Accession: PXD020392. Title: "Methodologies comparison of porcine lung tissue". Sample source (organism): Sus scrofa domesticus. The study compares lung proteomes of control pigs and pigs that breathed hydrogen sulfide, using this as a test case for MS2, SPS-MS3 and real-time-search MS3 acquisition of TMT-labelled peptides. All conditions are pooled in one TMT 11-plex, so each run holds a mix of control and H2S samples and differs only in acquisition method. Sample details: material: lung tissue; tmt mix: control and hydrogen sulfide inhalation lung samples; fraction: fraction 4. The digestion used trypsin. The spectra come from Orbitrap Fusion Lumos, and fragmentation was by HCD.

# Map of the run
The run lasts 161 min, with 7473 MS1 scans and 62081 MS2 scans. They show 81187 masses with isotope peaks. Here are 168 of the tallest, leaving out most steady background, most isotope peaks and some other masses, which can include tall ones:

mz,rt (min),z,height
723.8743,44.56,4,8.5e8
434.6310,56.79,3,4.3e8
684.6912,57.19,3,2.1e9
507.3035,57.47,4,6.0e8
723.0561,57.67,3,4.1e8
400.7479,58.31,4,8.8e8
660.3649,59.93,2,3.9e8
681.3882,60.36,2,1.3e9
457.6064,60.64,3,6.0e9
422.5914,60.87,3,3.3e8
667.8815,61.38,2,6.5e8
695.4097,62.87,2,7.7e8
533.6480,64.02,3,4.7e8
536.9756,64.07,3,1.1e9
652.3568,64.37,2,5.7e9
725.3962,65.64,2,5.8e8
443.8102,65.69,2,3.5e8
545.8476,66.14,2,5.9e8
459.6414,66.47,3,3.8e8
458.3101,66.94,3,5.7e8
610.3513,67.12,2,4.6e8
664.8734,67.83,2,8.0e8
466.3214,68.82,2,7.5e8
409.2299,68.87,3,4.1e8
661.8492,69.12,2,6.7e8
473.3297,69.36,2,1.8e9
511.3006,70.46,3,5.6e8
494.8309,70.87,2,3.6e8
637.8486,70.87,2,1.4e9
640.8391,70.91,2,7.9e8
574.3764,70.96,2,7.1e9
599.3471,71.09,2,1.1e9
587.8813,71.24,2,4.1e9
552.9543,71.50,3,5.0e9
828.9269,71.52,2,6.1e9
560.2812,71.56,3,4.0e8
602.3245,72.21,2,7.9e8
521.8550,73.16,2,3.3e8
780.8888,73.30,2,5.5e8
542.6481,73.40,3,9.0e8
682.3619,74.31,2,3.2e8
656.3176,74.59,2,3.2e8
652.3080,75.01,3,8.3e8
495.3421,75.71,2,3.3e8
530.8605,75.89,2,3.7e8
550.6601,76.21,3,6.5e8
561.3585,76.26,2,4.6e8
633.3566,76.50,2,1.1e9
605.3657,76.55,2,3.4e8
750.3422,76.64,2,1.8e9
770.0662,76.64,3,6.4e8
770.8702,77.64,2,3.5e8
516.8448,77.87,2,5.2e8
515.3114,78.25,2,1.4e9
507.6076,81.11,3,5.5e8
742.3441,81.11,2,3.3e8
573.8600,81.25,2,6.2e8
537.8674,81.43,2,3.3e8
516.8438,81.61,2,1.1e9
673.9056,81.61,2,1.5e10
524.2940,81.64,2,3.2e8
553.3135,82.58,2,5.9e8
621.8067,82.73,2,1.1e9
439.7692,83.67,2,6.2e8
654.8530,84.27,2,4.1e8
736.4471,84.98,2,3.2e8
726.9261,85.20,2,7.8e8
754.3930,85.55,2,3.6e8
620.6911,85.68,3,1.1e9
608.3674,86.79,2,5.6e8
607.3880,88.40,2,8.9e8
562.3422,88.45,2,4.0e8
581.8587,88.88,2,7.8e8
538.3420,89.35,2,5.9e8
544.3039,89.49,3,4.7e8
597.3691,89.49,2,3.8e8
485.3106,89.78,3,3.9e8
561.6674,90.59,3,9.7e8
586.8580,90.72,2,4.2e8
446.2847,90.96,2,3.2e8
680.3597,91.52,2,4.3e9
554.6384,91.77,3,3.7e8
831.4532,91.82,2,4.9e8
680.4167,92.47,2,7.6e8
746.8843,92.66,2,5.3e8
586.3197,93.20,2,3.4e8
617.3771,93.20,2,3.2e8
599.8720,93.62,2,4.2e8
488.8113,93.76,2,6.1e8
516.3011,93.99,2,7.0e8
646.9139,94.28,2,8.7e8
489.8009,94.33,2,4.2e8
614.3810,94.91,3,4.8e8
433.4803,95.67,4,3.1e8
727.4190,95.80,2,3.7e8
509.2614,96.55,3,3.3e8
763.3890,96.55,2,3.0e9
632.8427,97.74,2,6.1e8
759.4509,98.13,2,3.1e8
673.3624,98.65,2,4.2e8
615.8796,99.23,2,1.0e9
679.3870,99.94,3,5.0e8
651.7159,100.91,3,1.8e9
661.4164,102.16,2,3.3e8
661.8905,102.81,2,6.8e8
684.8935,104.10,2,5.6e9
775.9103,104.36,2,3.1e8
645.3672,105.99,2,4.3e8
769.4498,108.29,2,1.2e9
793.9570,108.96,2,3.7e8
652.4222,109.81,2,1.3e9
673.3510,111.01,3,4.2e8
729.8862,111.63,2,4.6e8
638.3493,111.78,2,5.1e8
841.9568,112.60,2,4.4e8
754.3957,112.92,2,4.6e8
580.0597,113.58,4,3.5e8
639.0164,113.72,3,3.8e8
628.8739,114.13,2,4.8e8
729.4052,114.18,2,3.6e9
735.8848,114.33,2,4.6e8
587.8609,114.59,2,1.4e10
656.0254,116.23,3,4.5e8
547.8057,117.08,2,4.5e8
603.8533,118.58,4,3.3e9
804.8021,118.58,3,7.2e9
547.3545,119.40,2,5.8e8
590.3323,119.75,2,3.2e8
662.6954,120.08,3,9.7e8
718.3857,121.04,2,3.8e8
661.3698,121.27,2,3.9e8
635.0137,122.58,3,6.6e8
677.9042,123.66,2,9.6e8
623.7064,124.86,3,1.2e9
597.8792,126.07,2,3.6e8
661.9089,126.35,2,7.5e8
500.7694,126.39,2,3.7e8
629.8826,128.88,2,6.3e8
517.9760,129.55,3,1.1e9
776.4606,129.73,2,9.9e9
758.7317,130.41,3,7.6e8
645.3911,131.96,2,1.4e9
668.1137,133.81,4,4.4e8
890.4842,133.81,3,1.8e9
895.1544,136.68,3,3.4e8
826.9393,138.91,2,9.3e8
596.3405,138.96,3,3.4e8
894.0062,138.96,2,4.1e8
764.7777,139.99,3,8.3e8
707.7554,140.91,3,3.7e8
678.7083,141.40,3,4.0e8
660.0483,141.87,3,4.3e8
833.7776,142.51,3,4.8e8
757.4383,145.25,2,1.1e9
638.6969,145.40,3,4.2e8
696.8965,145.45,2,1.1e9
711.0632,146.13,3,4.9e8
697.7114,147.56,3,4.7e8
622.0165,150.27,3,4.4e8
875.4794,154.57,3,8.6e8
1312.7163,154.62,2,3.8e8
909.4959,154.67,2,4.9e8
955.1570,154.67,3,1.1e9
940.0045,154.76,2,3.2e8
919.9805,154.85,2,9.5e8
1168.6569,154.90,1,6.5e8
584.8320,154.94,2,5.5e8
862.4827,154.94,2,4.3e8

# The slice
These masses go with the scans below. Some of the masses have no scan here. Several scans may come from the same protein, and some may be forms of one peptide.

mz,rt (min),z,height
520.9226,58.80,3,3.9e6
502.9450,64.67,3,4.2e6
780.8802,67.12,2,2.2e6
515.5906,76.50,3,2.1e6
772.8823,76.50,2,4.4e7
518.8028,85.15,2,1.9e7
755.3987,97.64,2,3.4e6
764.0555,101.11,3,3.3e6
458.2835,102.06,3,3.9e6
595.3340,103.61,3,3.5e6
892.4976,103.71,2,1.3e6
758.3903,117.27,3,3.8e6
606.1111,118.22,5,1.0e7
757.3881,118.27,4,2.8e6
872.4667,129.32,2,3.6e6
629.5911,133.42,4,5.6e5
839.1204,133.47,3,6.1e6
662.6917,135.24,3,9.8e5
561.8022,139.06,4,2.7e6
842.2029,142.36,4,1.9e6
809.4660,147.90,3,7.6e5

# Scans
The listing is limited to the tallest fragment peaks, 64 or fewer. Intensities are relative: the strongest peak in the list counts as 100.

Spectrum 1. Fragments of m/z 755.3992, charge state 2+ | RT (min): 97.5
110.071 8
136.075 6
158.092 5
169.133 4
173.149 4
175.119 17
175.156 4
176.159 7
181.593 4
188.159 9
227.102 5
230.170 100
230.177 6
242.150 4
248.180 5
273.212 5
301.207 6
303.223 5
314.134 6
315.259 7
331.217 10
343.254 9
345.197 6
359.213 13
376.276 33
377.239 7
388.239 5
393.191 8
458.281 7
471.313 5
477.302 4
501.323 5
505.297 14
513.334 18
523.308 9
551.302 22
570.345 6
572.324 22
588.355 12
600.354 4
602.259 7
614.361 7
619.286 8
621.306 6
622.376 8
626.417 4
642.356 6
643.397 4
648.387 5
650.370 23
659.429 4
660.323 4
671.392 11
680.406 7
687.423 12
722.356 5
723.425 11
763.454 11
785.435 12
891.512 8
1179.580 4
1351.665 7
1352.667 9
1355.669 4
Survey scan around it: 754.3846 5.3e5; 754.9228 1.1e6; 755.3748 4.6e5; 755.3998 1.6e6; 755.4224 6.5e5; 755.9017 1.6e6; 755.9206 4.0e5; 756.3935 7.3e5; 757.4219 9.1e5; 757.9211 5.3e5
Leading candidate: [TMT6plex]-TGYVLQPESMR
Confidence in the match: 99%
Protein: 1-phosphatidylinositol 4,5-bisphosphate phosphodiesterase gamma (PLCG2, A0A8D1E3N6)
Fragment assignments: 136.075 -> immonium Y, 158.092 -> y1-NH3, 175.119 -> y1, 230.170 -> intact tag, 303.223 -> a1, 314.134 -> internal-PES, 331.217 -> b1, 388.239 -> b2, 393.191 -> y3, 523.308 -> a3, 551.302 -> b3, 602.259 -> y5-NH3, 619.286 -> y5, 622.376 -> a4, 650.370 -> b4, 763.454 -> b5, 891.512 -> b6, 1179.580 -> y10

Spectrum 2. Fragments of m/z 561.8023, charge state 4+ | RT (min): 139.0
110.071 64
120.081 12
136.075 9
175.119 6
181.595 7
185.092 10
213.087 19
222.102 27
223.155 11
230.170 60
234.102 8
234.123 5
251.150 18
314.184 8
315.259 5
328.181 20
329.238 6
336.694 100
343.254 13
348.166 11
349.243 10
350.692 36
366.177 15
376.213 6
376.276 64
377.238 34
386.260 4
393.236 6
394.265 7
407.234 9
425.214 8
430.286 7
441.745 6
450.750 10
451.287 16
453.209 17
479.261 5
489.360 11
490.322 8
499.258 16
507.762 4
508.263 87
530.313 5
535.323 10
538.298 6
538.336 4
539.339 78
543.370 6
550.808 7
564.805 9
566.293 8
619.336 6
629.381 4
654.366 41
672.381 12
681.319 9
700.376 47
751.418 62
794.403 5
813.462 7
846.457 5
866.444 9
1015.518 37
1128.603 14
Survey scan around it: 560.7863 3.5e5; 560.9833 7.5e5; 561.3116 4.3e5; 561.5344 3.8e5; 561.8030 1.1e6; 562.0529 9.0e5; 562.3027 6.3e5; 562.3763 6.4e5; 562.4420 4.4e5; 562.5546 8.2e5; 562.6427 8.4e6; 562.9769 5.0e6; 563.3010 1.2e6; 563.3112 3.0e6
Leading candidate: [TMT6plex]-FWHISDLHLDPDYK[TMT6plex]
Confidence in the match: 99%
Protein: Acid sphingomyelinase-like phosphodiesterase (A0A480YIE4)
Fragment assignments: 110.071 -> immonium H, 120.081 -> immonium F, 136.075 -> immonium Y, 185.092 -> internal-DP-CO, 213.087 -> internal-DP, 223.155 -> internal-HI-CO, 230.170 -> intact tag, 251.150 -> internal-HI, 349.243 -> a1, 350.692 -> b3²⁺, 366.177 -> internal-DLH, 376.213 -> y4²⁺, 376.276 -> y1, 377.238 -> b1, 407.234 -> b4²⁺, 425.214 -> y5-NH3²⁺, 441.745 -> b5-H2O²⁺, 450.750 -> b5²⁺, 453.209 -> internal-HISD, 479.261 -> internal-DLHL, 499.258 -> b6-H2O²⁺, 508.263 -> b6²⁺, 535.323 -> a2, 539.339 -> y2, 564.805 -> b7²⁺, 654.366 -> y3, 672.381 -> a3, 700.376 -> b3, 751.418 -> y4, 813.462 -> b4, 866.444 -> y5, 1015.518 -> b6, 1128.603 -> b7

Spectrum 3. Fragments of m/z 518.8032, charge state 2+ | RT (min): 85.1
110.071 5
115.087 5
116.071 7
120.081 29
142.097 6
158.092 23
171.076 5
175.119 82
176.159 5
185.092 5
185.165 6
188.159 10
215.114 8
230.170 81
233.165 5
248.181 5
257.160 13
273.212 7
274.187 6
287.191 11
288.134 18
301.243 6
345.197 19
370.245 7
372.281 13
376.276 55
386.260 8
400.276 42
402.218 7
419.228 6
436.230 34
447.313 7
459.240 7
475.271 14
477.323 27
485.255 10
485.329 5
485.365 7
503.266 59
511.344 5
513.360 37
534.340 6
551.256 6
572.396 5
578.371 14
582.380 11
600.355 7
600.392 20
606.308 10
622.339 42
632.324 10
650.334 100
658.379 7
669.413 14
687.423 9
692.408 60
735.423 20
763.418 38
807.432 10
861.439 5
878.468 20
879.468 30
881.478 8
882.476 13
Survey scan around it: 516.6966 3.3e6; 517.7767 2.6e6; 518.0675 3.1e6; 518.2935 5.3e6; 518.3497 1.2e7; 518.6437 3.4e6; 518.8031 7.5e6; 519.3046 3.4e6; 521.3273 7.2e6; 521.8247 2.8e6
Leading candidate: [TMT6plex]-DGTFLVR
Confidence in the match: 99%
Protein: 1-phosphatidylinositol 4,5-bisphosphate phosphodiesterase gamma (PLCG2, A0A8D1E3N6)
Fragment assignments: 120.081 -> immonium F, 158.092 -> y1-NH3, 175.119 -> y1, 230.170 -> intact tag, 257.160 -> y2-NH3, 274.187 -> y2, 345.197 -> b1, 370.245 -> y3-NH3, 402.218 -> b2, 419.228 -> internal-GTFL, 475.271 -> a3, 485.255 -> b3-H2O, 503.266 -> b3, 534.340 -> y4, 622.339 -> a4, 632.324 -> b4-H2O, 650.334 -> b4, 692.408 -> y6, 735.423 -> a5, 763.418 -> b5

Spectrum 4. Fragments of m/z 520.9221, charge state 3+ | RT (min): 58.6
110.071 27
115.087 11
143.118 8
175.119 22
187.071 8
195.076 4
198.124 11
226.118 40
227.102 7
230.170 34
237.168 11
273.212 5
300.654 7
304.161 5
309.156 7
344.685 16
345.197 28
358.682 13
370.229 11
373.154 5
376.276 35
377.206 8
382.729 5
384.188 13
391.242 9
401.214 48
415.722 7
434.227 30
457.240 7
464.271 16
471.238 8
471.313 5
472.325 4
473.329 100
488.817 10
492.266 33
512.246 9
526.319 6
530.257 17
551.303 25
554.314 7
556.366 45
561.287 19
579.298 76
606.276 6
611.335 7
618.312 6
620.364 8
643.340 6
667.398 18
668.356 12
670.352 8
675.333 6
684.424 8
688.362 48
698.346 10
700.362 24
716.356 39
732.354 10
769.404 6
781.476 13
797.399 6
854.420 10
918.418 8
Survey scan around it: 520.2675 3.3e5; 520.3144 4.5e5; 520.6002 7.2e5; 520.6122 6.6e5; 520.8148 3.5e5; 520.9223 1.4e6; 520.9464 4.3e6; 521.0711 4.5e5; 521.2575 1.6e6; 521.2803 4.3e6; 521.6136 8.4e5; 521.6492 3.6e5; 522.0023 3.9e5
Leading candidate: [TMT6plex]-M[Oxidation]GPSGGEGLEPER
Confidence in the match: 99%
Protein: LIM and SH3 domain protein 1 (LASP1, A0A8D0Z2X0)
Fragment assignments: 175.119 -> y1, 230.170 -> intact tag, 304.161 -> y2, 370.229 -> b2-CH4SO, 377.206 -> b1, 384.188 -> y3-NH3, 401.214 -> y3, 434.227 -> b2, 512.246 -> y4-H2O, 530.257 -> y4, 554.314 -> b4-CH4SO, 611.335 -> b5-CH4SO, 618.312 -> b4, 643.340 -> y5, 668.356 -> b6-CH4SO, 675.333 -> b5, 700.362 -> y6, 732.354 -> b6, 797.399 -> b7-CH4SO, 854.420 -> b8-CH4SO, 918.418 -> b8

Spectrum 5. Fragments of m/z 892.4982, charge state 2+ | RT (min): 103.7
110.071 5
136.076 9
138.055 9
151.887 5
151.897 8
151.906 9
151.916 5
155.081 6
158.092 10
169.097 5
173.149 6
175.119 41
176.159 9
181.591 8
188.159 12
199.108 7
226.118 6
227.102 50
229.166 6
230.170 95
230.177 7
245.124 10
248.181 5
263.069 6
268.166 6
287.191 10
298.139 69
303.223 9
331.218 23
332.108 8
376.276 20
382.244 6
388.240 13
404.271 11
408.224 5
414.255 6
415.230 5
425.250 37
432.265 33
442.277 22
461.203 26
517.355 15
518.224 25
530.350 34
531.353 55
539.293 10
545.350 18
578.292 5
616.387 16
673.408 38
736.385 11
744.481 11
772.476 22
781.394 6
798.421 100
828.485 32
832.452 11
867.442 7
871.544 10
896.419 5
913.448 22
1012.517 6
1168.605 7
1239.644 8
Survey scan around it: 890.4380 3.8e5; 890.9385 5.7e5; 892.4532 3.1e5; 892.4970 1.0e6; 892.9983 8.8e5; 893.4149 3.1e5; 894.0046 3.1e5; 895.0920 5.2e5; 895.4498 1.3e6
Leading candidate: [TMT6plex]-TTLAGVVN[Deamidated]GANNPGIR
Confidence in the match: 99%
Protein: Acid sphingomyelinase-like phosphodiesterase (A0A480YIE4)
Fragment assignments: 155.081 -> internal-PG, 158.092 -> y1-NH3, 175.119 -> y1, 230.170 -> intact tag, 268.166 -> internal-PGI, 303.223 -> a1, 331.218 -> b1, 404.271 -> a2, 414.255 -> b2-H2O, 425.250 -> y4-NH3, 432.265 -> b2, 442.277 -> y4, 517.355 -> a3, 539.293 -> y5-NH3, 545.350 -> b3, 616.387 -> b4, 673.408 -> b5, 744.481 -> a6, 772.476 -> b6, 781.394 -> y8-NH3, 798.421 -> y8, 871.544 -> b7, 896.419 -> y9-NH3, 913.448 -> y9, 1012.517 -> y10, 1168.605 -> y12, 1239.644 -> y13

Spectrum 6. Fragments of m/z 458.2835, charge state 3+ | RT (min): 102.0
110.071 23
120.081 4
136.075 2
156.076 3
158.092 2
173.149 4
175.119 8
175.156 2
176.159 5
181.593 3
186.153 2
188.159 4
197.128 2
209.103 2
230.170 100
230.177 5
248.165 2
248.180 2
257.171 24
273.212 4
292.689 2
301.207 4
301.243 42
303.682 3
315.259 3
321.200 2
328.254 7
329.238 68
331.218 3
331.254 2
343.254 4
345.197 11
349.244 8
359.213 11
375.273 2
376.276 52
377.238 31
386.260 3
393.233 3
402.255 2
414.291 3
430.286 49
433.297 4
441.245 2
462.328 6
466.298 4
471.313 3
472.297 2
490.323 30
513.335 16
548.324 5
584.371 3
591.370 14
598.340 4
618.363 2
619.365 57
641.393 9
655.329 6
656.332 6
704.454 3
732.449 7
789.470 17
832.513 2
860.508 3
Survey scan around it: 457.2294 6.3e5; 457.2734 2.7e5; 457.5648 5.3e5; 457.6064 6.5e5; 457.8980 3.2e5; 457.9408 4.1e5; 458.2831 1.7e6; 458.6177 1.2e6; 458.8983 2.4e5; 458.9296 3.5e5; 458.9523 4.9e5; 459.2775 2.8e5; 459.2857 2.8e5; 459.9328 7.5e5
Leading candidate: [TMT6plex]-FLEIGAHK[TMT6plex]
Confidence in the match: 99%
Protein: 1-phosphatidylinositol 4,5-bisphosphate phosphodiesterase gamma (PLCG2, A0A8D1E3N6)
Fragment assignments: 110.071 -> immonium H, 120.081 -> immonium F, 209.103 -> internal-AH, 230.170 -> intact tag, 257.171 -> y2²⁺, 292.689 -> y3²⁺, 321.200 -> y4²⁺, 349.244 -> a1, 376.276 -> y1, 377.238 -> b1, 462.328 -> a2, 490.323 -> b2, 513.335 -> y2, 584.371 -> y3, 591.370 -> a3, 619.365 -> b3, 641.393 -> y4, 704.454 -> a4, 732.449 -> b4, 789.470 -> b5, 832.513 -> a6, 860.508 -> b6

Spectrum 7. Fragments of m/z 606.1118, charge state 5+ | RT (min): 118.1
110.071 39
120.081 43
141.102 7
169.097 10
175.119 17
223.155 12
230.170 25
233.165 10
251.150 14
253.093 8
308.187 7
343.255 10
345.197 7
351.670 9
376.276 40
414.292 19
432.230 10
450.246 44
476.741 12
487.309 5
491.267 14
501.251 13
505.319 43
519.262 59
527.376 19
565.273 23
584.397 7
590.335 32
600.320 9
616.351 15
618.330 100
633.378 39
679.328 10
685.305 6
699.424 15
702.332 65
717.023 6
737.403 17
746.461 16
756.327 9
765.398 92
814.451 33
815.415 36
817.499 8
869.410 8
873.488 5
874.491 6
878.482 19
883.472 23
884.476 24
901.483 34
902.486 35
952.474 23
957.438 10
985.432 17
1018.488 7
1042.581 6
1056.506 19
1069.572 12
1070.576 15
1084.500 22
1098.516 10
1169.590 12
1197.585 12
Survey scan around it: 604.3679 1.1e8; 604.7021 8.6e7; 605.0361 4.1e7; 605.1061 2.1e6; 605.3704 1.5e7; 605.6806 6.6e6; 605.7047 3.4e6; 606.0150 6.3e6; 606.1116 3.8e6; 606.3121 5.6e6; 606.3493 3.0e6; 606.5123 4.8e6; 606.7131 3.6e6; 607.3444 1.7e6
Leading candidate: [TMT6plex]-DSSVFILGNTDRPDASAVHLHDFQR
Confidence in the match: 99%
Protein: 1-phosphatidylinositol 4,5-bisphosphate phosphodiesterase gamma (PLCG2, A0A8D1E3N6)
Fragment assignments: 110.071 -> immonium H, 120.081 -> immonium F, 175.119 -> y1, 223.155 -> internal-HL-CO, 230.170 -> intact tag, 251.150 -> internal-HL, 253.093 -> internal-HD, 345.197 -> b1, 351.670 -> y5²⁺, 432.230 -> b2, 450.246 -> y3, 476.741 -> y7²⁺, 491.267 -> a3, 501.251 -> b3-H2O, 519.262 -> b3, 565.273 -> y4, 590.335 -> a4, 600.320 -> b4-H2O, 618.330 -> b4, 679.328 -> y18³⁺, 685.305 -> y5-NH3, 702.332 -> y5, 717.023 -> y19³⁺, 737.403 -> a5, 765.398 -> b5, 815.415 -> y6, 878.482 -> b6, 952.474 -> y7, 1018.488 -> y18²⁺

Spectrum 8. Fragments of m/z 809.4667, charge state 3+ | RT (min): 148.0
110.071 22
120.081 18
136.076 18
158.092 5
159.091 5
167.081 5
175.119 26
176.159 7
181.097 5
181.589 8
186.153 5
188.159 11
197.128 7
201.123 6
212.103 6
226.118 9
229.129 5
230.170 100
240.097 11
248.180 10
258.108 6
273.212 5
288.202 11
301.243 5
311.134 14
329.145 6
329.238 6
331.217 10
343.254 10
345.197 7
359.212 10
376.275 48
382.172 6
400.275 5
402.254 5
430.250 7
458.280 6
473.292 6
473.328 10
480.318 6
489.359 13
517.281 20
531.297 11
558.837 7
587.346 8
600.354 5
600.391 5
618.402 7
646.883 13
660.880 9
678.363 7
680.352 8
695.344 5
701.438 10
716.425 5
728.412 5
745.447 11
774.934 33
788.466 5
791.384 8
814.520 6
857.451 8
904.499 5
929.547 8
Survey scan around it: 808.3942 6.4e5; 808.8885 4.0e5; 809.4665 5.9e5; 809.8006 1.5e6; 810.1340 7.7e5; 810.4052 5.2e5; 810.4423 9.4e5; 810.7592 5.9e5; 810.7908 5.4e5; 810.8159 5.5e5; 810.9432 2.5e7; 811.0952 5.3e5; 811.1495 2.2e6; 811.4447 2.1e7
Leading candidate: [TMT6plex]-TADK[TMT6plex]IEGFLDIM[Oxidation]EIK[TMT6plex]
Confidence in the match: 99%
Protein: 1-phosphatidylinositol 4,5-bisphosphate phosphodiesterase gamma (PLCG2, A0A8D1E3N6)
Fragment assignments: 120.081 -> immonium F, 230.170 -> intact tag, 331.217 -> b1, 376.275 -> y1, 402.254 -> b2, 489.359 -> y2, 517.281 -> b3, 558.837 -> b6²⁺, 587.346 -> b7²⁺, 600.391 -> y3-H2O, 618.402 -> y3, 660.880 -> b8²⁺, 701.438 -> y4-CH4SO, 774.934 -> b10²⁺, 814.520 -> y5-CH4SO, 929.547 -> y6-CH4SO

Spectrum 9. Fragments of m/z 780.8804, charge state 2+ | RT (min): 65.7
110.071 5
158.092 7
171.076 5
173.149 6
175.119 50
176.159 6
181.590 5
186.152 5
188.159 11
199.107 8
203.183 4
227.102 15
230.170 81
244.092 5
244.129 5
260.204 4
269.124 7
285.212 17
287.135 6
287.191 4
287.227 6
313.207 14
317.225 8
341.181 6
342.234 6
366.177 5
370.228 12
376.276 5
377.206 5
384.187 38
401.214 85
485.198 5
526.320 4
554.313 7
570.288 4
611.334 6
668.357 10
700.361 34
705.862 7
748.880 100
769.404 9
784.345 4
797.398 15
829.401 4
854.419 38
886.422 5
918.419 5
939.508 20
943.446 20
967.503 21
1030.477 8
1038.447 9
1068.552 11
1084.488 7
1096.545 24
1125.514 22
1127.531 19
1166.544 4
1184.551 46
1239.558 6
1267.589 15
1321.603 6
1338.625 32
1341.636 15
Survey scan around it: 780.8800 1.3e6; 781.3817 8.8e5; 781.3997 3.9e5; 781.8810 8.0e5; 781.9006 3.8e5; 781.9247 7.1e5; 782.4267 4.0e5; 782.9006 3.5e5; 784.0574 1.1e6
Same neutral mass as scan 4, at another charge, but 7 min later. The peaks in common include scan 4's b1, b8, y1, y3 and y6.
Leading candidate: [TMT6plex]-M[Oxidation]GPSGGEGLEPER
Confidence in the match: 99%
Protein: LIM and SH3 domain protein 1 (LASP1, A0A8D0Z2X0)
Fragment assignments: 158.092 -> y1-NH3, 175.119 -> y1, 230.170 -> intact tag, 244.092 -> internal-GGE, 287.135 -> y2-NH3, 370.228 -> b2-CH4SO, 377.206 -> b1, 384.187 -> y3-NH3, 401.214 -> y3, 485.198 -> internal-PSGGEG, 554.313 -> b4-CH4SO, 611.334 -> b5-CH4SO, 668.357 -> b6-CH4SO, 700.361 -> y6, 748.880 -> p-CH4SO²⁺, 797.398 -> b7-CH4SO, 829.401 -> y7, 854.419 -> b8-CH4SO, 886.422 -> y8, 918.419 -> b8, 943.446 -> y9, 967.503 -> b9-CH4SO, 1030.477 -> y10, 1096.545 -> b10-CH4SO, 1127.531 -> y11, 1166.544 -> y12-H2O, 1184.551 -> y12

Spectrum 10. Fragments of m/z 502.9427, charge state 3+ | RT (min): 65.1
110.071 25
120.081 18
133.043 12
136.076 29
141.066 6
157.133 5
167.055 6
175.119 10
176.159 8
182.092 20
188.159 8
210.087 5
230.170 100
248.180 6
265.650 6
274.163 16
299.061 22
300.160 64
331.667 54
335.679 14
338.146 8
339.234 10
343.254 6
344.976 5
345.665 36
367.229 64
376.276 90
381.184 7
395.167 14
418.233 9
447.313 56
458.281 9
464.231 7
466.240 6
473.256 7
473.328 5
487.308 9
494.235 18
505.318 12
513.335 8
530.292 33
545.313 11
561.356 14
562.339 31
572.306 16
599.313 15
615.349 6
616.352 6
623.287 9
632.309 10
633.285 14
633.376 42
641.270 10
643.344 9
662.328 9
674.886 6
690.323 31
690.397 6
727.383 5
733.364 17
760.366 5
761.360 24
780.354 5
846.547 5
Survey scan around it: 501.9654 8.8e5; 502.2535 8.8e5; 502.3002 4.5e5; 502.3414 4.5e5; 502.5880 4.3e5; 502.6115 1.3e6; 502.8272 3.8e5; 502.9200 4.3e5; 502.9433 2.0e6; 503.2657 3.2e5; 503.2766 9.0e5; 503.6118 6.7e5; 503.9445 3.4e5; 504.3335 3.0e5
Leading candidate: [TMT6plex]-HYC[Carbamidomethyl]AIADAK[TMT6plex]
Confidence in the match: 99%
Protein: 1-phosphatidylinositol 4,5-bisphosphate phosphodiesterase gamma (PLCG2, A0A8D1E3N6)
Fragment assignments: 110.071 -> immonium H, 133.043 -> immonium C(cam), 136.076 -> immonium Y, 230.170 -> intact tag, 265.650 -> b2²⁺, 339.234 -> a1, 345.665 -> b3²⁺, 367.229 -> b1, 376.276 -> y1, 381.184 -> b4²⁺, 447.313 -> y2, 530.292 -> b2, 545.313 -> y3-NH3, 562.339 -> y3, 616.352 -> y4-NH3, 633.376 -> y4, 662.328 -> a3, 690.323 -> b3, 733.364 -> a4, 761.360 -> b4

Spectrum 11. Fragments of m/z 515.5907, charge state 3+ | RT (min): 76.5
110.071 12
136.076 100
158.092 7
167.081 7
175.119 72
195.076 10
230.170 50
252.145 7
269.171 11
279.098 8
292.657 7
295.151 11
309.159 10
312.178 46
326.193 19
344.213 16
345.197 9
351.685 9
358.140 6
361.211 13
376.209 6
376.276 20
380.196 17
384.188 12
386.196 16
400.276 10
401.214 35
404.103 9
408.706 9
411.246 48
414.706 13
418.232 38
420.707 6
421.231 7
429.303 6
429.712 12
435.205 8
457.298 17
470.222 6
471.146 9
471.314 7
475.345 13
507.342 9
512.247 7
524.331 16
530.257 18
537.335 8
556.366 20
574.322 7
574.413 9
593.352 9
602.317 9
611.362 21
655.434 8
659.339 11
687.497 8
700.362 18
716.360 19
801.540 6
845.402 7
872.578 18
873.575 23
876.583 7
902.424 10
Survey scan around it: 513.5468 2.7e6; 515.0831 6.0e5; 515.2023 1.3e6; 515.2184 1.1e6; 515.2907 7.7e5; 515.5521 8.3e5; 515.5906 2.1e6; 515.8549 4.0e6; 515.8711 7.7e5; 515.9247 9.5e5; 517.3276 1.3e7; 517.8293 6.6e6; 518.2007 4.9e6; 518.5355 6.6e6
Compared with scan 4, this peptide measures about 15.99 Da lighter. The peaks in common include that scan's y1, y3, y4 and y6. Moved by the same mass: scan 4's b1 to 361.211, b2 to 418.232, b4 to 602.317, b5 to 659.339, b6 to 716.360.
Leading candidate: [TMT6plex]-MGPSGGEGLEPER
Confidence in the match: 99%
Protein: LIM and SH3 domain protein 1 (LASP1, A0A8D0Z2X0)
Fragment assignments: 158.092 -> y1-NH3, 175.119 -> y1, 230.170 -> intact tag, 361.211 -> b1, 384.188 -> y3-NH3, 401.214 -> y3, 418.232 -> b2, 435.205 -> y8-NH3²⁺, 512.247 -> y4-H2O, 530.257 -> y4, 574.322 -> a4, 602.317 -> b4, 659.339 -> b5, 700.362 -> y6, 716.360 -> b6, 845.402 -> b7, 902.424 -> b8

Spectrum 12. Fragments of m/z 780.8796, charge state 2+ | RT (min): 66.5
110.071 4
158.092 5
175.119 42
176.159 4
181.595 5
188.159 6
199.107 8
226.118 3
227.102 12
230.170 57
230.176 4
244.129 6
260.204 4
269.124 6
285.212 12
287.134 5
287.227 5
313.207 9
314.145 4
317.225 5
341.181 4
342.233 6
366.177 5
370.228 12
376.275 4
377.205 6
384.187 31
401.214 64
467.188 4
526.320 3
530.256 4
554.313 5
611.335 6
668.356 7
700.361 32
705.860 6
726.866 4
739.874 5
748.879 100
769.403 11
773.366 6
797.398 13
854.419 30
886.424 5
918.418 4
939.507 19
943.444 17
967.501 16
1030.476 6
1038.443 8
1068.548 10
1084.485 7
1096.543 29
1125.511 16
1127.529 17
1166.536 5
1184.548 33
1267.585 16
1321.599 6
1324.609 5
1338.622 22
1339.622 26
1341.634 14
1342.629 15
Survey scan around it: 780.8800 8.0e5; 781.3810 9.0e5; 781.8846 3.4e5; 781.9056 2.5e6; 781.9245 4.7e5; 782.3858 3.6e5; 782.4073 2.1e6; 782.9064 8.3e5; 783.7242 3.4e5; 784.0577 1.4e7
The same neutral mass as scan 4, at another charge, but 8 min later. The peaks in common include scan 4's b1, b8, y1, y3, y4 and y6.
Leading candidate: [TMT6plex]-M[Oxidation]GPSGGEGLEPER
Confidence in the match: 99%
Protein: LIM and SH3 domain protein 1 (LASP1, A0A8D0Z2X0)
Fragment assignments: 158.092 -> y1-NH3, 175.119 -> y1, 230.170 -> intact tag, 287.134 -> y2-NH3, 370.228 -> b2-CH4SO, 377.205 -> b1, 384.187 -> y3-NH3, 401.214 -> y3, 530.256 -> y4, 554.313 -> b4-CH4SO, 611.335 -> b5-CH4SO, 668.356 -> b6-CH4SO, 700.361 -> y6, 748.879 -> p-CH4SO²⁺, 797.398 -> b7-CH4SO, 854.419 -> b8-CH4SO, 886.424 -> y8, 918.418 -> b8, 943.444 -> y9, 967.501 -> b9-CH4SO, 1030.476 -> y10, 1096.543 -> b10-CH4SO, 1127.529 -> y11, 1166.536 -> y12-H2O, 1184.548 -> y12

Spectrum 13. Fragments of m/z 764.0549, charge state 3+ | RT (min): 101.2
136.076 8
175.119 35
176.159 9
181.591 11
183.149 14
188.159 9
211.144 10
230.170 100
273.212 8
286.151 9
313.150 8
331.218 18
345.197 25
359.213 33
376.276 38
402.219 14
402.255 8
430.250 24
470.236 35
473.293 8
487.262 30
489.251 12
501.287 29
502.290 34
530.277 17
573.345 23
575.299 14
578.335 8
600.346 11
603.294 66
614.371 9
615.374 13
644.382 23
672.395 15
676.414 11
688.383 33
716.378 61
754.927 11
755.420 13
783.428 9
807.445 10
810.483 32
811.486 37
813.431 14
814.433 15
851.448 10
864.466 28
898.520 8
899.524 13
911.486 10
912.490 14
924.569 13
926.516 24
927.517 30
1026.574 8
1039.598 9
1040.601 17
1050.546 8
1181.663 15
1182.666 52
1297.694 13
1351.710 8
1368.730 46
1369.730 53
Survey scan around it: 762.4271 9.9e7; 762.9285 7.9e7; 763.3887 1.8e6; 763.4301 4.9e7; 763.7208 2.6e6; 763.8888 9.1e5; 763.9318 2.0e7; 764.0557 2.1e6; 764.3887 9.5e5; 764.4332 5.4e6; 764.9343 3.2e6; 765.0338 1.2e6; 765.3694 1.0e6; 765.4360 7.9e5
Leading candidate: [TMT6plex]-LTEAYGVPDAGAGSM[Oxidation]HAALGR with an M+1 precursor
Confidence in the match: 35%
Protein: Acid sphingomyelinase-like phosphodiesterase (A0A480YIE4), if the peptide is right
Fragment assignments: 136.076 -> immonium Y, 175.119 -> y1, 230.170 -> intact tag, 573.345 -> b3, 644.382 -> b4, 807.445 -> b5, 851.448 -> y9-CH4SO, 864.466 -> b6, 1050.546 -> y12-CH4SO

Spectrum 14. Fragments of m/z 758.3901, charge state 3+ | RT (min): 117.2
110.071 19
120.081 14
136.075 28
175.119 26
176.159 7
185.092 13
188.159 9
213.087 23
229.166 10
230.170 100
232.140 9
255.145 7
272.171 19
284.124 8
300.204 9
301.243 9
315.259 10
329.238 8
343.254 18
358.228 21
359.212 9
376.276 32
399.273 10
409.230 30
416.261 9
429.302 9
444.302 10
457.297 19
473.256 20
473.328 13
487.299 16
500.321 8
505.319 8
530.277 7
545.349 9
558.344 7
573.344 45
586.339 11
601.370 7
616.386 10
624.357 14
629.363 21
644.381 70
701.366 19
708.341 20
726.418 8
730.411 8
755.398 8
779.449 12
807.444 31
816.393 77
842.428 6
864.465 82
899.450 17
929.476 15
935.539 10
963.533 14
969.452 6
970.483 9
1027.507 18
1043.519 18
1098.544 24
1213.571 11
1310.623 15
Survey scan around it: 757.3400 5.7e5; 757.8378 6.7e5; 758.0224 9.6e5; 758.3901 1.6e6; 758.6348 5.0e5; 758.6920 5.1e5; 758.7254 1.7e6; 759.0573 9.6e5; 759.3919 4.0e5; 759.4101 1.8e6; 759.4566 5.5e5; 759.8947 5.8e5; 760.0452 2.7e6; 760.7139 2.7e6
Leading candidate: [TMT6plex]-LTEAYGVPDAGAGSMHAALGR
Confidence in the match: 99%
Protein: Acid sphingomyelinase-like phosphodiesterase (A0A480YIE4)
Fragment assignments: 110.071 -> immonium H, 136.075 -> immonium Y, 175.119 -> y1, 185.092 -> internal-PD-CO, 213.087 -> internal-PD, 230.170 -> intact tag, 232.140 -> y2, 284.124 -> internal-PDA, 315.259 -> a1, 343.254 -> b1, 416.261 -> y4, 444.302 -> b2, 487.299 -> y5, 545.349 -> a3, 573.344 -> b3, 616.386 -> a4, 624.357 -> y6, 644.381 -> b4, 755.398 -> y7, 779.449 -> a5, 807.444 -> b5, 842.428 -> y8, 864.465 -> b6, 899.450 -> y9, 935.539 -> a7, 963.533 -> b7, 970.483 -> y10, 1027.507 -> y11, 1098.544 -> y12, 1213.571 -> y13, 1310.623 -> y14
Likely interfering peptide: [TMT6plex]-ENIDDLNMEFNPSDHPR/3 at m/z 758.02, with 272.171 -> y2, 409.230 -> y3, 473.256 -> b2, 586.339 -> b3, 701.366 -> b4, 708.341 -> y6, 816.393 -> b5, 929.476 -> b6, 969.452 -> y8, 1043.519 -> b7

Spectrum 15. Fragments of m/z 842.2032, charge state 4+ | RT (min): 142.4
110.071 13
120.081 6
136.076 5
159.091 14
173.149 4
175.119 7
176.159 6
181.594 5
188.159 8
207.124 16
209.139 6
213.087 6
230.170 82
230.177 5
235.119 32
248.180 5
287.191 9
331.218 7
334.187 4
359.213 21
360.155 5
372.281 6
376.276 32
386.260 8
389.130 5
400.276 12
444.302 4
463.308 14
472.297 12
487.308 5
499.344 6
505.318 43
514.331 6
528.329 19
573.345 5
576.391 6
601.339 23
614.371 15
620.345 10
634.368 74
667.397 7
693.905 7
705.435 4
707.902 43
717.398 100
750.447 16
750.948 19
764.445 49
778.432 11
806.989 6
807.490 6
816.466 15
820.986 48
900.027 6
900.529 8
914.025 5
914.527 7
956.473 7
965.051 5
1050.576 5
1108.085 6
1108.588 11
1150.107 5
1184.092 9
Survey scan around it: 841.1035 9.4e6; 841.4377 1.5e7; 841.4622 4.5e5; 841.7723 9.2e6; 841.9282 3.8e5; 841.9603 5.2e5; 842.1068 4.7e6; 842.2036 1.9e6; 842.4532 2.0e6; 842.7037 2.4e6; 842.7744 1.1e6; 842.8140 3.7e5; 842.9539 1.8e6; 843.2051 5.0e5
Leading candidate: [TMT6plex]-EIEPK[TMT6plex]PDFILWTGDDTPHVPDEK[TMT6plex]
Confidence in the match: 99%
Protein: Acid sphingomyelinase-like phosphodiesterase (A0A480YIE4)
Fragment assignments: 110.071 -> immonium H, 120.081 -> immonium F, 159.091 -> immonium W, 207.124 -> internal-PH-CO, 213.087 -> internal-PD, 230.170 -> intact tag, 235.119 -> internal-PH, 331.218 -> a1, 334.187 -> internal-PHV, 359.213 -> b1, 360.155 -> internal-PDF, 376.276 -> y1, 389.130 -> internal-TGDD, 444.302 -> a2, 472.297 -> b2, 487.308 -> y2-H2O, 505.318 -> y2, 528.329 -> b5²⁺, 573.345 -> a3, 601.339 -> b3, 620.345 -> y3, 634.368 -> b7²⁺, 667.397 -> internal-PK[TMT6plex]PD, 707.902 -> b8²⁺, 717.398 -> y4, 764.445 -> b9²⁺, 816.466 -> y5, 820.986 -> b10²⁺, 914.025 -> b11²⁺, 914.527 -> b11²⁺+i, 1050.576 -> y7, 1108.085 -> b15²⁺, 1108.588 -> b15²⁺+i, 1150.107 -> b16-NH3²⁺

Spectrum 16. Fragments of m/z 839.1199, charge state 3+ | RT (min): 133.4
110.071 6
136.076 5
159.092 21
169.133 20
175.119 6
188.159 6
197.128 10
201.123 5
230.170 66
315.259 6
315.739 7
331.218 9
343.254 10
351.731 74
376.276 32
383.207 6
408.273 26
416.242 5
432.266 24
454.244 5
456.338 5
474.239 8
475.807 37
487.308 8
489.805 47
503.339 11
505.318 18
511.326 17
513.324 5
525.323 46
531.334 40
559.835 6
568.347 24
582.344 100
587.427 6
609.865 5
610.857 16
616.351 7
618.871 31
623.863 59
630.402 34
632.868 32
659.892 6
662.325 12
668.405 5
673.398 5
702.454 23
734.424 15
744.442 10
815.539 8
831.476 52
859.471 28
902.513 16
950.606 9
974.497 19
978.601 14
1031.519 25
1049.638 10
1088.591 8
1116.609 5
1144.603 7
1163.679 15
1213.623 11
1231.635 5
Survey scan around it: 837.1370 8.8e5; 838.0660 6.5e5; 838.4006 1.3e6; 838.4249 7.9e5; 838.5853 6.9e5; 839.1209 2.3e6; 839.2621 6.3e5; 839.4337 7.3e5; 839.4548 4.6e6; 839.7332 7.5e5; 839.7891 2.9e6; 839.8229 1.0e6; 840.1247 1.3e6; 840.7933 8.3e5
Leading candidate: [TMT6plex]-TTVVNDN[Deamidated]GLSPVWAPTQEK[TMT6plex]
Confidence in the match: 99%
Protein: 1-phosphatidylinositol 4,5-bisphosphate phosphodiesterase gamma (PLCG2, A0A8D1E3N6)
Fragment assignments: 159.092 -> immonium W, 230.170 -> intact tag, 331.218 -> b1, 376.276 -> y1, 383.207 -> internal-PVW, 416.242 -> y5²⁺, 432.266 -> b2, 454.244 -> internal-PVWA, 487.308 -> y2-H2O, 503.339 -> a3, 505.318 -> y2, 513.324 -> b3-H2O, 531.334 -> b3, 616.351 -> y3-NH3, 630.402 -> b4, 734.424 -> y4, 744.442 -> b5, 831.476 -> y5, 859.471 -> b6, 902.513 -> y6, 974.497 -> b7, 1031.519 -> b8, 1088.591 -> y7, 1116.609 -> a9, 1144.603 -> b9, 1213.623 -> b10-H2O, 1231.635 -> b10

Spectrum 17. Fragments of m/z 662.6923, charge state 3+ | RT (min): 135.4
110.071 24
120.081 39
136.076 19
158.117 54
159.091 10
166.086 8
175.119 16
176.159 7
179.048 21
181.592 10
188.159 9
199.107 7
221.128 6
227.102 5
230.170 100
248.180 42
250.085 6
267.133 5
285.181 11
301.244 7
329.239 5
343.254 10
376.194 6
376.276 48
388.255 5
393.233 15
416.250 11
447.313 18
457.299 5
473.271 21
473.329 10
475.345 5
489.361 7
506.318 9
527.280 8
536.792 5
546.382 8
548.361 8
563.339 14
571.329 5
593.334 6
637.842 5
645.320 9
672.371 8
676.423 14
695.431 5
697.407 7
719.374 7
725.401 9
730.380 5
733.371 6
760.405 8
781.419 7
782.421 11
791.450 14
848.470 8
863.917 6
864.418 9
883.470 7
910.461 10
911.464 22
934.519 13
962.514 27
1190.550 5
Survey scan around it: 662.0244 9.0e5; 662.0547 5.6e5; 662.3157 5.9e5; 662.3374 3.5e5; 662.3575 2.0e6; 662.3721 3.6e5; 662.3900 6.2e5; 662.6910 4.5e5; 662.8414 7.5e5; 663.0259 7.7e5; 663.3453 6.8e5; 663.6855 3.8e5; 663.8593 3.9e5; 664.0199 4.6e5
Leading candidate: unknown

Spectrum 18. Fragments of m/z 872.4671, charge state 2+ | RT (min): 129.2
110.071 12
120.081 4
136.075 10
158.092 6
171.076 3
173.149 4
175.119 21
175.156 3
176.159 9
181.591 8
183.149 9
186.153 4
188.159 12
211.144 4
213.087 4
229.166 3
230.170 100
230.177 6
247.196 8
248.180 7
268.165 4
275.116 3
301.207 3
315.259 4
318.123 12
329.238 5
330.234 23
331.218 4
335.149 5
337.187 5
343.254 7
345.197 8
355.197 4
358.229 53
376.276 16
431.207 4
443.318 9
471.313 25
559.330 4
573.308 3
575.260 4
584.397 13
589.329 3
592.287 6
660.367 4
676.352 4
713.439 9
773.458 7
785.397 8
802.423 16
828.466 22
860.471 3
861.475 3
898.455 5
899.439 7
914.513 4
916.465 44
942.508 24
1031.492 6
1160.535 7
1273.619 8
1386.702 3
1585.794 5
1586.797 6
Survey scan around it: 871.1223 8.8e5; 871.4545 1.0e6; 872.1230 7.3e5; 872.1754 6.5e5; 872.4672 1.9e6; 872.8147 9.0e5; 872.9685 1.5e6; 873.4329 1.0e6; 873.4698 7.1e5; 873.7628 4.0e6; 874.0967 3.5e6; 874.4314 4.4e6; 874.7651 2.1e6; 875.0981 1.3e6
Leading candidate: [TMT6plex]-QIIEDNPLGSLC[Carbamidomethyl]R
Confidence in the match: 99%
Protein: 1-phosphatidylinositol 4,5-bisphosphate phosphodiesterase gamma (PLCG2, A0A8D1E3N6)
Fragment assignments: 158.092 -> y1-NH3, 175.119 -> y1, 183.149 -> internal-PL-CO, 211.144 -> internal-PL, 230.170 -> intact tag, 268.165 -> internal-PLG, 318.123 -> y2-NH3, 330.234 -> a1, 335.149 -> y2, 355.197 -> internal-PLGS, 358.229 -> b1, 431.207 -> y3-NH3, 443.318 -> a2, 471.313 -> b2, 575.260 -> y5-NH3, 584.397 -> b3, 592.287 -> y5, 713.439 -> b4, 785.397 -> y7-NH3, 802.423 -> y7, 828.466 -> b5, 898.455 -> y8-H2O, 899.439 -> y8-NH3, 914.513 -> a6, 916.465 -> y8, 942.508 -> b6, 1031.492 -> y9, 1160.535 -> y10, 1273.619 -> y11, 1386.702 -> y12

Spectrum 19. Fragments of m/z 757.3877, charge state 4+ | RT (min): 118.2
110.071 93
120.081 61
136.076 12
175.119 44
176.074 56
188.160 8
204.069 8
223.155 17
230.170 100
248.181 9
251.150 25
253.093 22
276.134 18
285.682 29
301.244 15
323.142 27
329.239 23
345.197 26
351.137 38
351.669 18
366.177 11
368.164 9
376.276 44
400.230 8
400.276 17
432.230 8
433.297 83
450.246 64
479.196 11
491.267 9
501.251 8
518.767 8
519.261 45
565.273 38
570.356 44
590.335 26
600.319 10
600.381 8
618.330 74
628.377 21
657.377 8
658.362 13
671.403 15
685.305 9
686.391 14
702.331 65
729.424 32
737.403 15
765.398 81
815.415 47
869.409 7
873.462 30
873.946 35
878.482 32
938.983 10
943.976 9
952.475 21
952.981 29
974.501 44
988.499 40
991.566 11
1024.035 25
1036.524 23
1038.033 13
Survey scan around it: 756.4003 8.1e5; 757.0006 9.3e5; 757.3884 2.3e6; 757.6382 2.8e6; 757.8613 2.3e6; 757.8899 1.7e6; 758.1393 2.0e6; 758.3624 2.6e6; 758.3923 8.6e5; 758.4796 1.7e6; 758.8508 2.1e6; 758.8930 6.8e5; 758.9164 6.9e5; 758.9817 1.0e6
The same neutral mass as scan 7, in a different charge state and at about the same time. Recurring here: that scan's b6, y1, y3, y4, y5, y5²⁺, y6 and y7.
Leading candidate: [TMT6plex]-DSSVFILGNTDRPDASAVHLHDFQR
Confidence in the match: 99%
Protein: 1-phosphatidylinositol 4,5-bisphosphate phosphodiesterase gamma (PLCG2, A0A8D1E3N6)
Fragment assignments: 110.071 -> immonium H, 120.081 -> immonium F, 175.119 -> y1, 223.155 -> internal-HL-CO, 230.170 -> intact tag, 251.150 -> internal-HL, 253.093 -> internal-HD, 276.134 -> internal-FQ, 345.197 -> b1, 351.669 -> y5²⁺, 366.177 -> internal-LHD, 432.230 -> b2, 450.246 -> y3, 491.267 -> a3, 501.251 -> b3-H2O, 519.261 -> b3, 565.273 -> y4, 590.335 -> a4, 600.319 -> b4-H2O, 618.330 -> b4, 685.305 -> y5-NH3, 702.331 -> y5, 737.403 -> a5, 765.398 -> b5, 815.415 -> y6, 873.946 -> b14²⁺, 878.482 -> b6, 943.976 -> b16-H2O²⁺, 952.475 -> y7, 952.981 -> b16²⁺, 988.499 -> b17²⁺, 991.566 -> b7, 1038.033 -> b18²⁺

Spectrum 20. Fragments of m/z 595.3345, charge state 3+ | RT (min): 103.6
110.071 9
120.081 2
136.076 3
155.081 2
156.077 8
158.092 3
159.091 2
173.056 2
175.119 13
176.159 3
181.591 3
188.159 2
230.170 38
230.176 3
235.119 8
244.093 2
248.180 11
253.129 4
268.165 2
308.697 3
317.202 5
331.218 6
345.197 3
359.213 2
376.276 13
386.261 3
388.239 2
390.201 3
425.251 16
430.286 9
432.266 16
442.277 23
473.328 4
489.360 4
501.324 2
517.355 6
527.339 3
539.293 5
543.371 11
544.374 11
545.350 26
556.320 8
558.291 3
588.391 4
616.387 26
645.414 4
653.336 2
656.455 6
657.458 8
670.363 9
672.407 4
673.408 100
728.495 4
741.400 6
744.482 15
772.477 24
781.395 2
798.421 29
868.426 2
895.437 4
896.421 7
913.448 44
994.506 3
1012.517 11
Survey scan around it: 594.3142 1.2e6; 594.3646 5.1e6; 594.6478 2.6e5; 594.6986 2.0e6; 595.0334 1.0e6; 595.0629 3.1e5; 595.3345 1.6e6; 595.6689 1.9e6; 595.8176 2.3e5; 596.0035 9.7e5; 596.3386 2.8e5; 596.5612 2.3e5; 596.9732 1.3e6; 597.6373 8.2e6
Same neutral mass as scan 5, at another charge and at about the same time. Shared peaks include that scan's b4, b5, b6, y1, y4, y8, y9 and y10.
Leading candidate: [TMT6plex]-TTLAGVVN[Deamidated]GANNPGIR
Confidence in the match: 90%
Protein: Acid sphingomyelinase-like phosphodiesterase (A0A480YIE4)
Fragment assignments: 155.081 -> internal-PG, 158.092 -> y1-NH3, 173.056 -> internal-N[Deamidated]G, 175.119 -> y1, 230.170 -> intact tag, 244.093 -> internal-N[Deamidated]GA, 268.165 -> internal-PGI, 331.218 -> b1, 425.251 -> y4-NH3, 432.266 -> b2, 442.277 -> y4, 517.355 -> a3, 527.339 -> b3-H2O, 539.293 -> y5-NH3, 545.350 -> b3, 556.320 -> y5, 588.391 -> a4, 616.387 -> b4, 645.414 -> a5, 653.336 -> y6-NH3, 670.363 -> y6, 673.408 -> b5, 741.400 -> y7, 744.482 -> a6, 772.477 -> b6, 781.395 -> y8-NH3, 798.421 -> y8, 896.421 -> y9-NH3, 913.448 -> y9, 1012.517 -> y10

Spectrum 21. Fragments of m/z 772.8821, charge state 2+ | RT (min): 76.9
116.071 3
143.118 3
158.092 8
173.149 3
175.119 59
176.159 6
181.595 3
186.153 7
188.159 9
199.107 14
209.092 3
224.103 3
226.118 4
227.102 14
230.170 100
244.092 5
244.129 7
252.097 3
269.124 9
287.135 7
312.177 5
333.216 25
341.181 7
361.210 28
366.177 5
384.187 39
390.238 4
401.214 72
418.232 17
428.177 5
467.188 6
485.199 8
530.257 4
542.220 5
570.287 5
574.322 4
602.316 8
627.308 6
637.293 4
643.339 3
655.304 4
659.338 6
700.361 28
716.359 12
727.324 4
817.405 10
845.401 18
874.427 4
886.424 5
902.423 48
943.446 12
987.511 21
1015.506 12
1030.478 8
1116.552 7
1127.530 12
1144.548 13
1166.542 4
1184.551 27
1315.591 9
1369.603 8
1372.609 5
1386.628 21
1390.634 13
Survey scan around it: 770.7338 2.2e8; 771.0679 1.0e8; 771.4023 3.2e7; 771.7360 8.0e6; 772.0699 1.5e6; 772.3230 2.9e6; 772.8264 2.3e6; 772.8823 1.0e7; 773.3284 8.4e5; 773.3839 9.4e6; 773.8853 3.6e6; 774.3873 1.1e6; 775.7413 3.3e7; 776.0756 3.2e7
Same neutral mass as scan 11, in a different charge state and at about the same time. Recurring here: scan 11's b5, b6, b7, b8, y1, y3, y4 and y6.
Leading candidate: [TMT6plex]-MGPSGGEGLEPER
Confidence in the match: 99%
Protein: LIM and SH3 domain protein 1 (LASP1, A0A8D0Z2X0)
Fragment assignments: 158.092 -> y1-NH3, 175.119 -> y1, 199.107 -> internal-EP-CO, 209.092 -> internal-EP-H2O, 227.102 -> internal-EP, 230.170 -> intact tag, 244.092 -> internal-GGE, 287.135 -> y2-NH3, 333.216 -> a1, 361.210 -> b1, 384.187 -> y3-NH3, 390.238 -> a2, 401.214 -> y3, 418.232 -> b2, 428.177 -> internal-PSGGE, 485.199 -> internal-PSGGEG, 530.257 -> y4, 574.322 -> a4, 602.316 -> b4, 643.339 -> y5, 659.338 -> b5, 700.361 -> y6, 716.359 -> b6, 817.405 -> a7, 845.401 -> b7, 874.427 -> a8, 886.424 -> y8, 902.423 -> b8, 943.446 -> y9, 987.511 -> a9, 1015.506 -> b9, 1030.478 -> y10, 1116.552 -> a10, 1127.530 -> y11, 1144.548 -> b10, 1166.542 -> y12-H2O, 1184.551 -> y12

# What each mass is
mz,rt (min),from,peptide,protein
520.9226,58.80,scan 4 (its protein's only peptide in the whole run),[TMT6plex]-M[Oxidation]GPSGGEGLEPER,LASP1 (rests on one peptide)
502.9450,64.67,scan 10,[TMT6plex]-HYC[Carbamidomethyl]AIADAK[TMT6plex],PLCG2
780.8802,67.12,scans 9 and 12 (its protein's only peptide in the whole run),[TMT6plex]-M[Oxidation]GPSGGEGLEPER,LASP1 (rests on one peptide)
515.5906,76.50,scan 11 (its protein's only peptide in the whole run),[TMT6plex]-MGPSGGEGLEPER,LASP1 (rests on one peptide)
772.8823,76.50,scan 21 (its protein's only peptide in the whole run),[TMT6plex]-MGPSGGEGLEPER,LASP1 (rests on one peptide)
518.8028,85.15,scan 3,[TMT6plex]-DGTFLVR,PLCG2
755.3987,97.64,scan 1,[TMT6plex]-TGYVLQPESMR,PLCG2
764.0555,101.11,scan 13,[TMT6plex]-LTEAYGVPDAGAGSM[Oxidation]HAALGR with an M+1 precursor (only a guess),"Acid sphingomyelinase-like phosphodiesterase (A0A480YIE4), if the peptide is right"
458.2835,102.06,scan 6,[TMT6plex]-FLEIGAHK[TMT6plex],PLCG2
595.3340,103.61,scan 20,[TMT6plex]-TTLAGVVN[Deamidated]GANNPGIR,Acid sphingomyelinase-like phosphodiesterase (A0A480YIE4)
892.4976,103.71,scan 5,[TMT6plex]-TTLAGVVN[Deamidated]GANNPGIR,Acid sphingomyelinase-like phosphodiesterase (A0A480YIE4)
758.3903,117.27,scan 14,[TMT6plex]-LTEAYGVPDAGAGSMHAALGR,Acid sphingomyelinase-like phosphodiesterase (A0A480YIE4)
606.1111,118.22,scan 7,[TMT6plex]-DSSVFILGNTDRPDASAVHLHDFQR,PLCG2
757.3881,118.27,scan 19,[TMT6plex]-DSSVFILGNTDRPDASAVHLHDFQR,PLCG2
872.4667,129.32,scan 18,[TMT6plex]-QIIEDNPLGSLC[Carbamidomethyl]R,PLCG2
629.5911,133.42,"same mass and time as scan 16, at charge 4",[TMT6plex]-TTVVNDN[Deamidated]GLSPVWAPTQEK[TMT6plex],PLCG2
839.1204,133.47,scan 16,[TMT6plex]-TTVVNDN[Deamidated]GLSPVWAPTQEK[TMT6plex],PLCG2
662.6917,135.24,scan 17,unknown,-
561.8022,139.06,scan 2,[TMT6plex]-FWHISDLHLDPDYK[TMT6plex],Acid sphingomyelinase-like phosphodiesterase (A0A480YIE4)
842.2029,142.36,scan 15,[TMT6plex]-EIEPK[TMT6plex]PDFILWTGDDTPHVPDEK[TMT6plex],Acid sphingomyelinase-like phosphodiesterase (A0A480YIE4)
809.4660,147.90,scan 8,[TMT6plex]-TADK[TMT6plex]IEGFLDIM[Oxidation]EIK[TMT6plex],PLCG2

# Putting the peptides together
- Scans 1, 3, 6, 7, 8, 10, 16, 18 and 19: 8 peptides of 1-phosphatidylinositol 4,5-bisphosphate phosphodiesterase gamma (PLCG2, A0A8D1E3N6). These scans cover residues 57-71, 187-194, 224-248, 494-502, 558-564, 838-850, 1034-1044 and 1101-1119 of its 1271 residues.
- Scans 2, 5, 14, 15 and 20: 4 peptides of Acid sphingomyelinase-like phosphodiesterase (A0A480YIE4). These scans cover residues 39-52, 96-118, 324-339 and 377-397 of its 473 residues. Scan 13 may belong here too.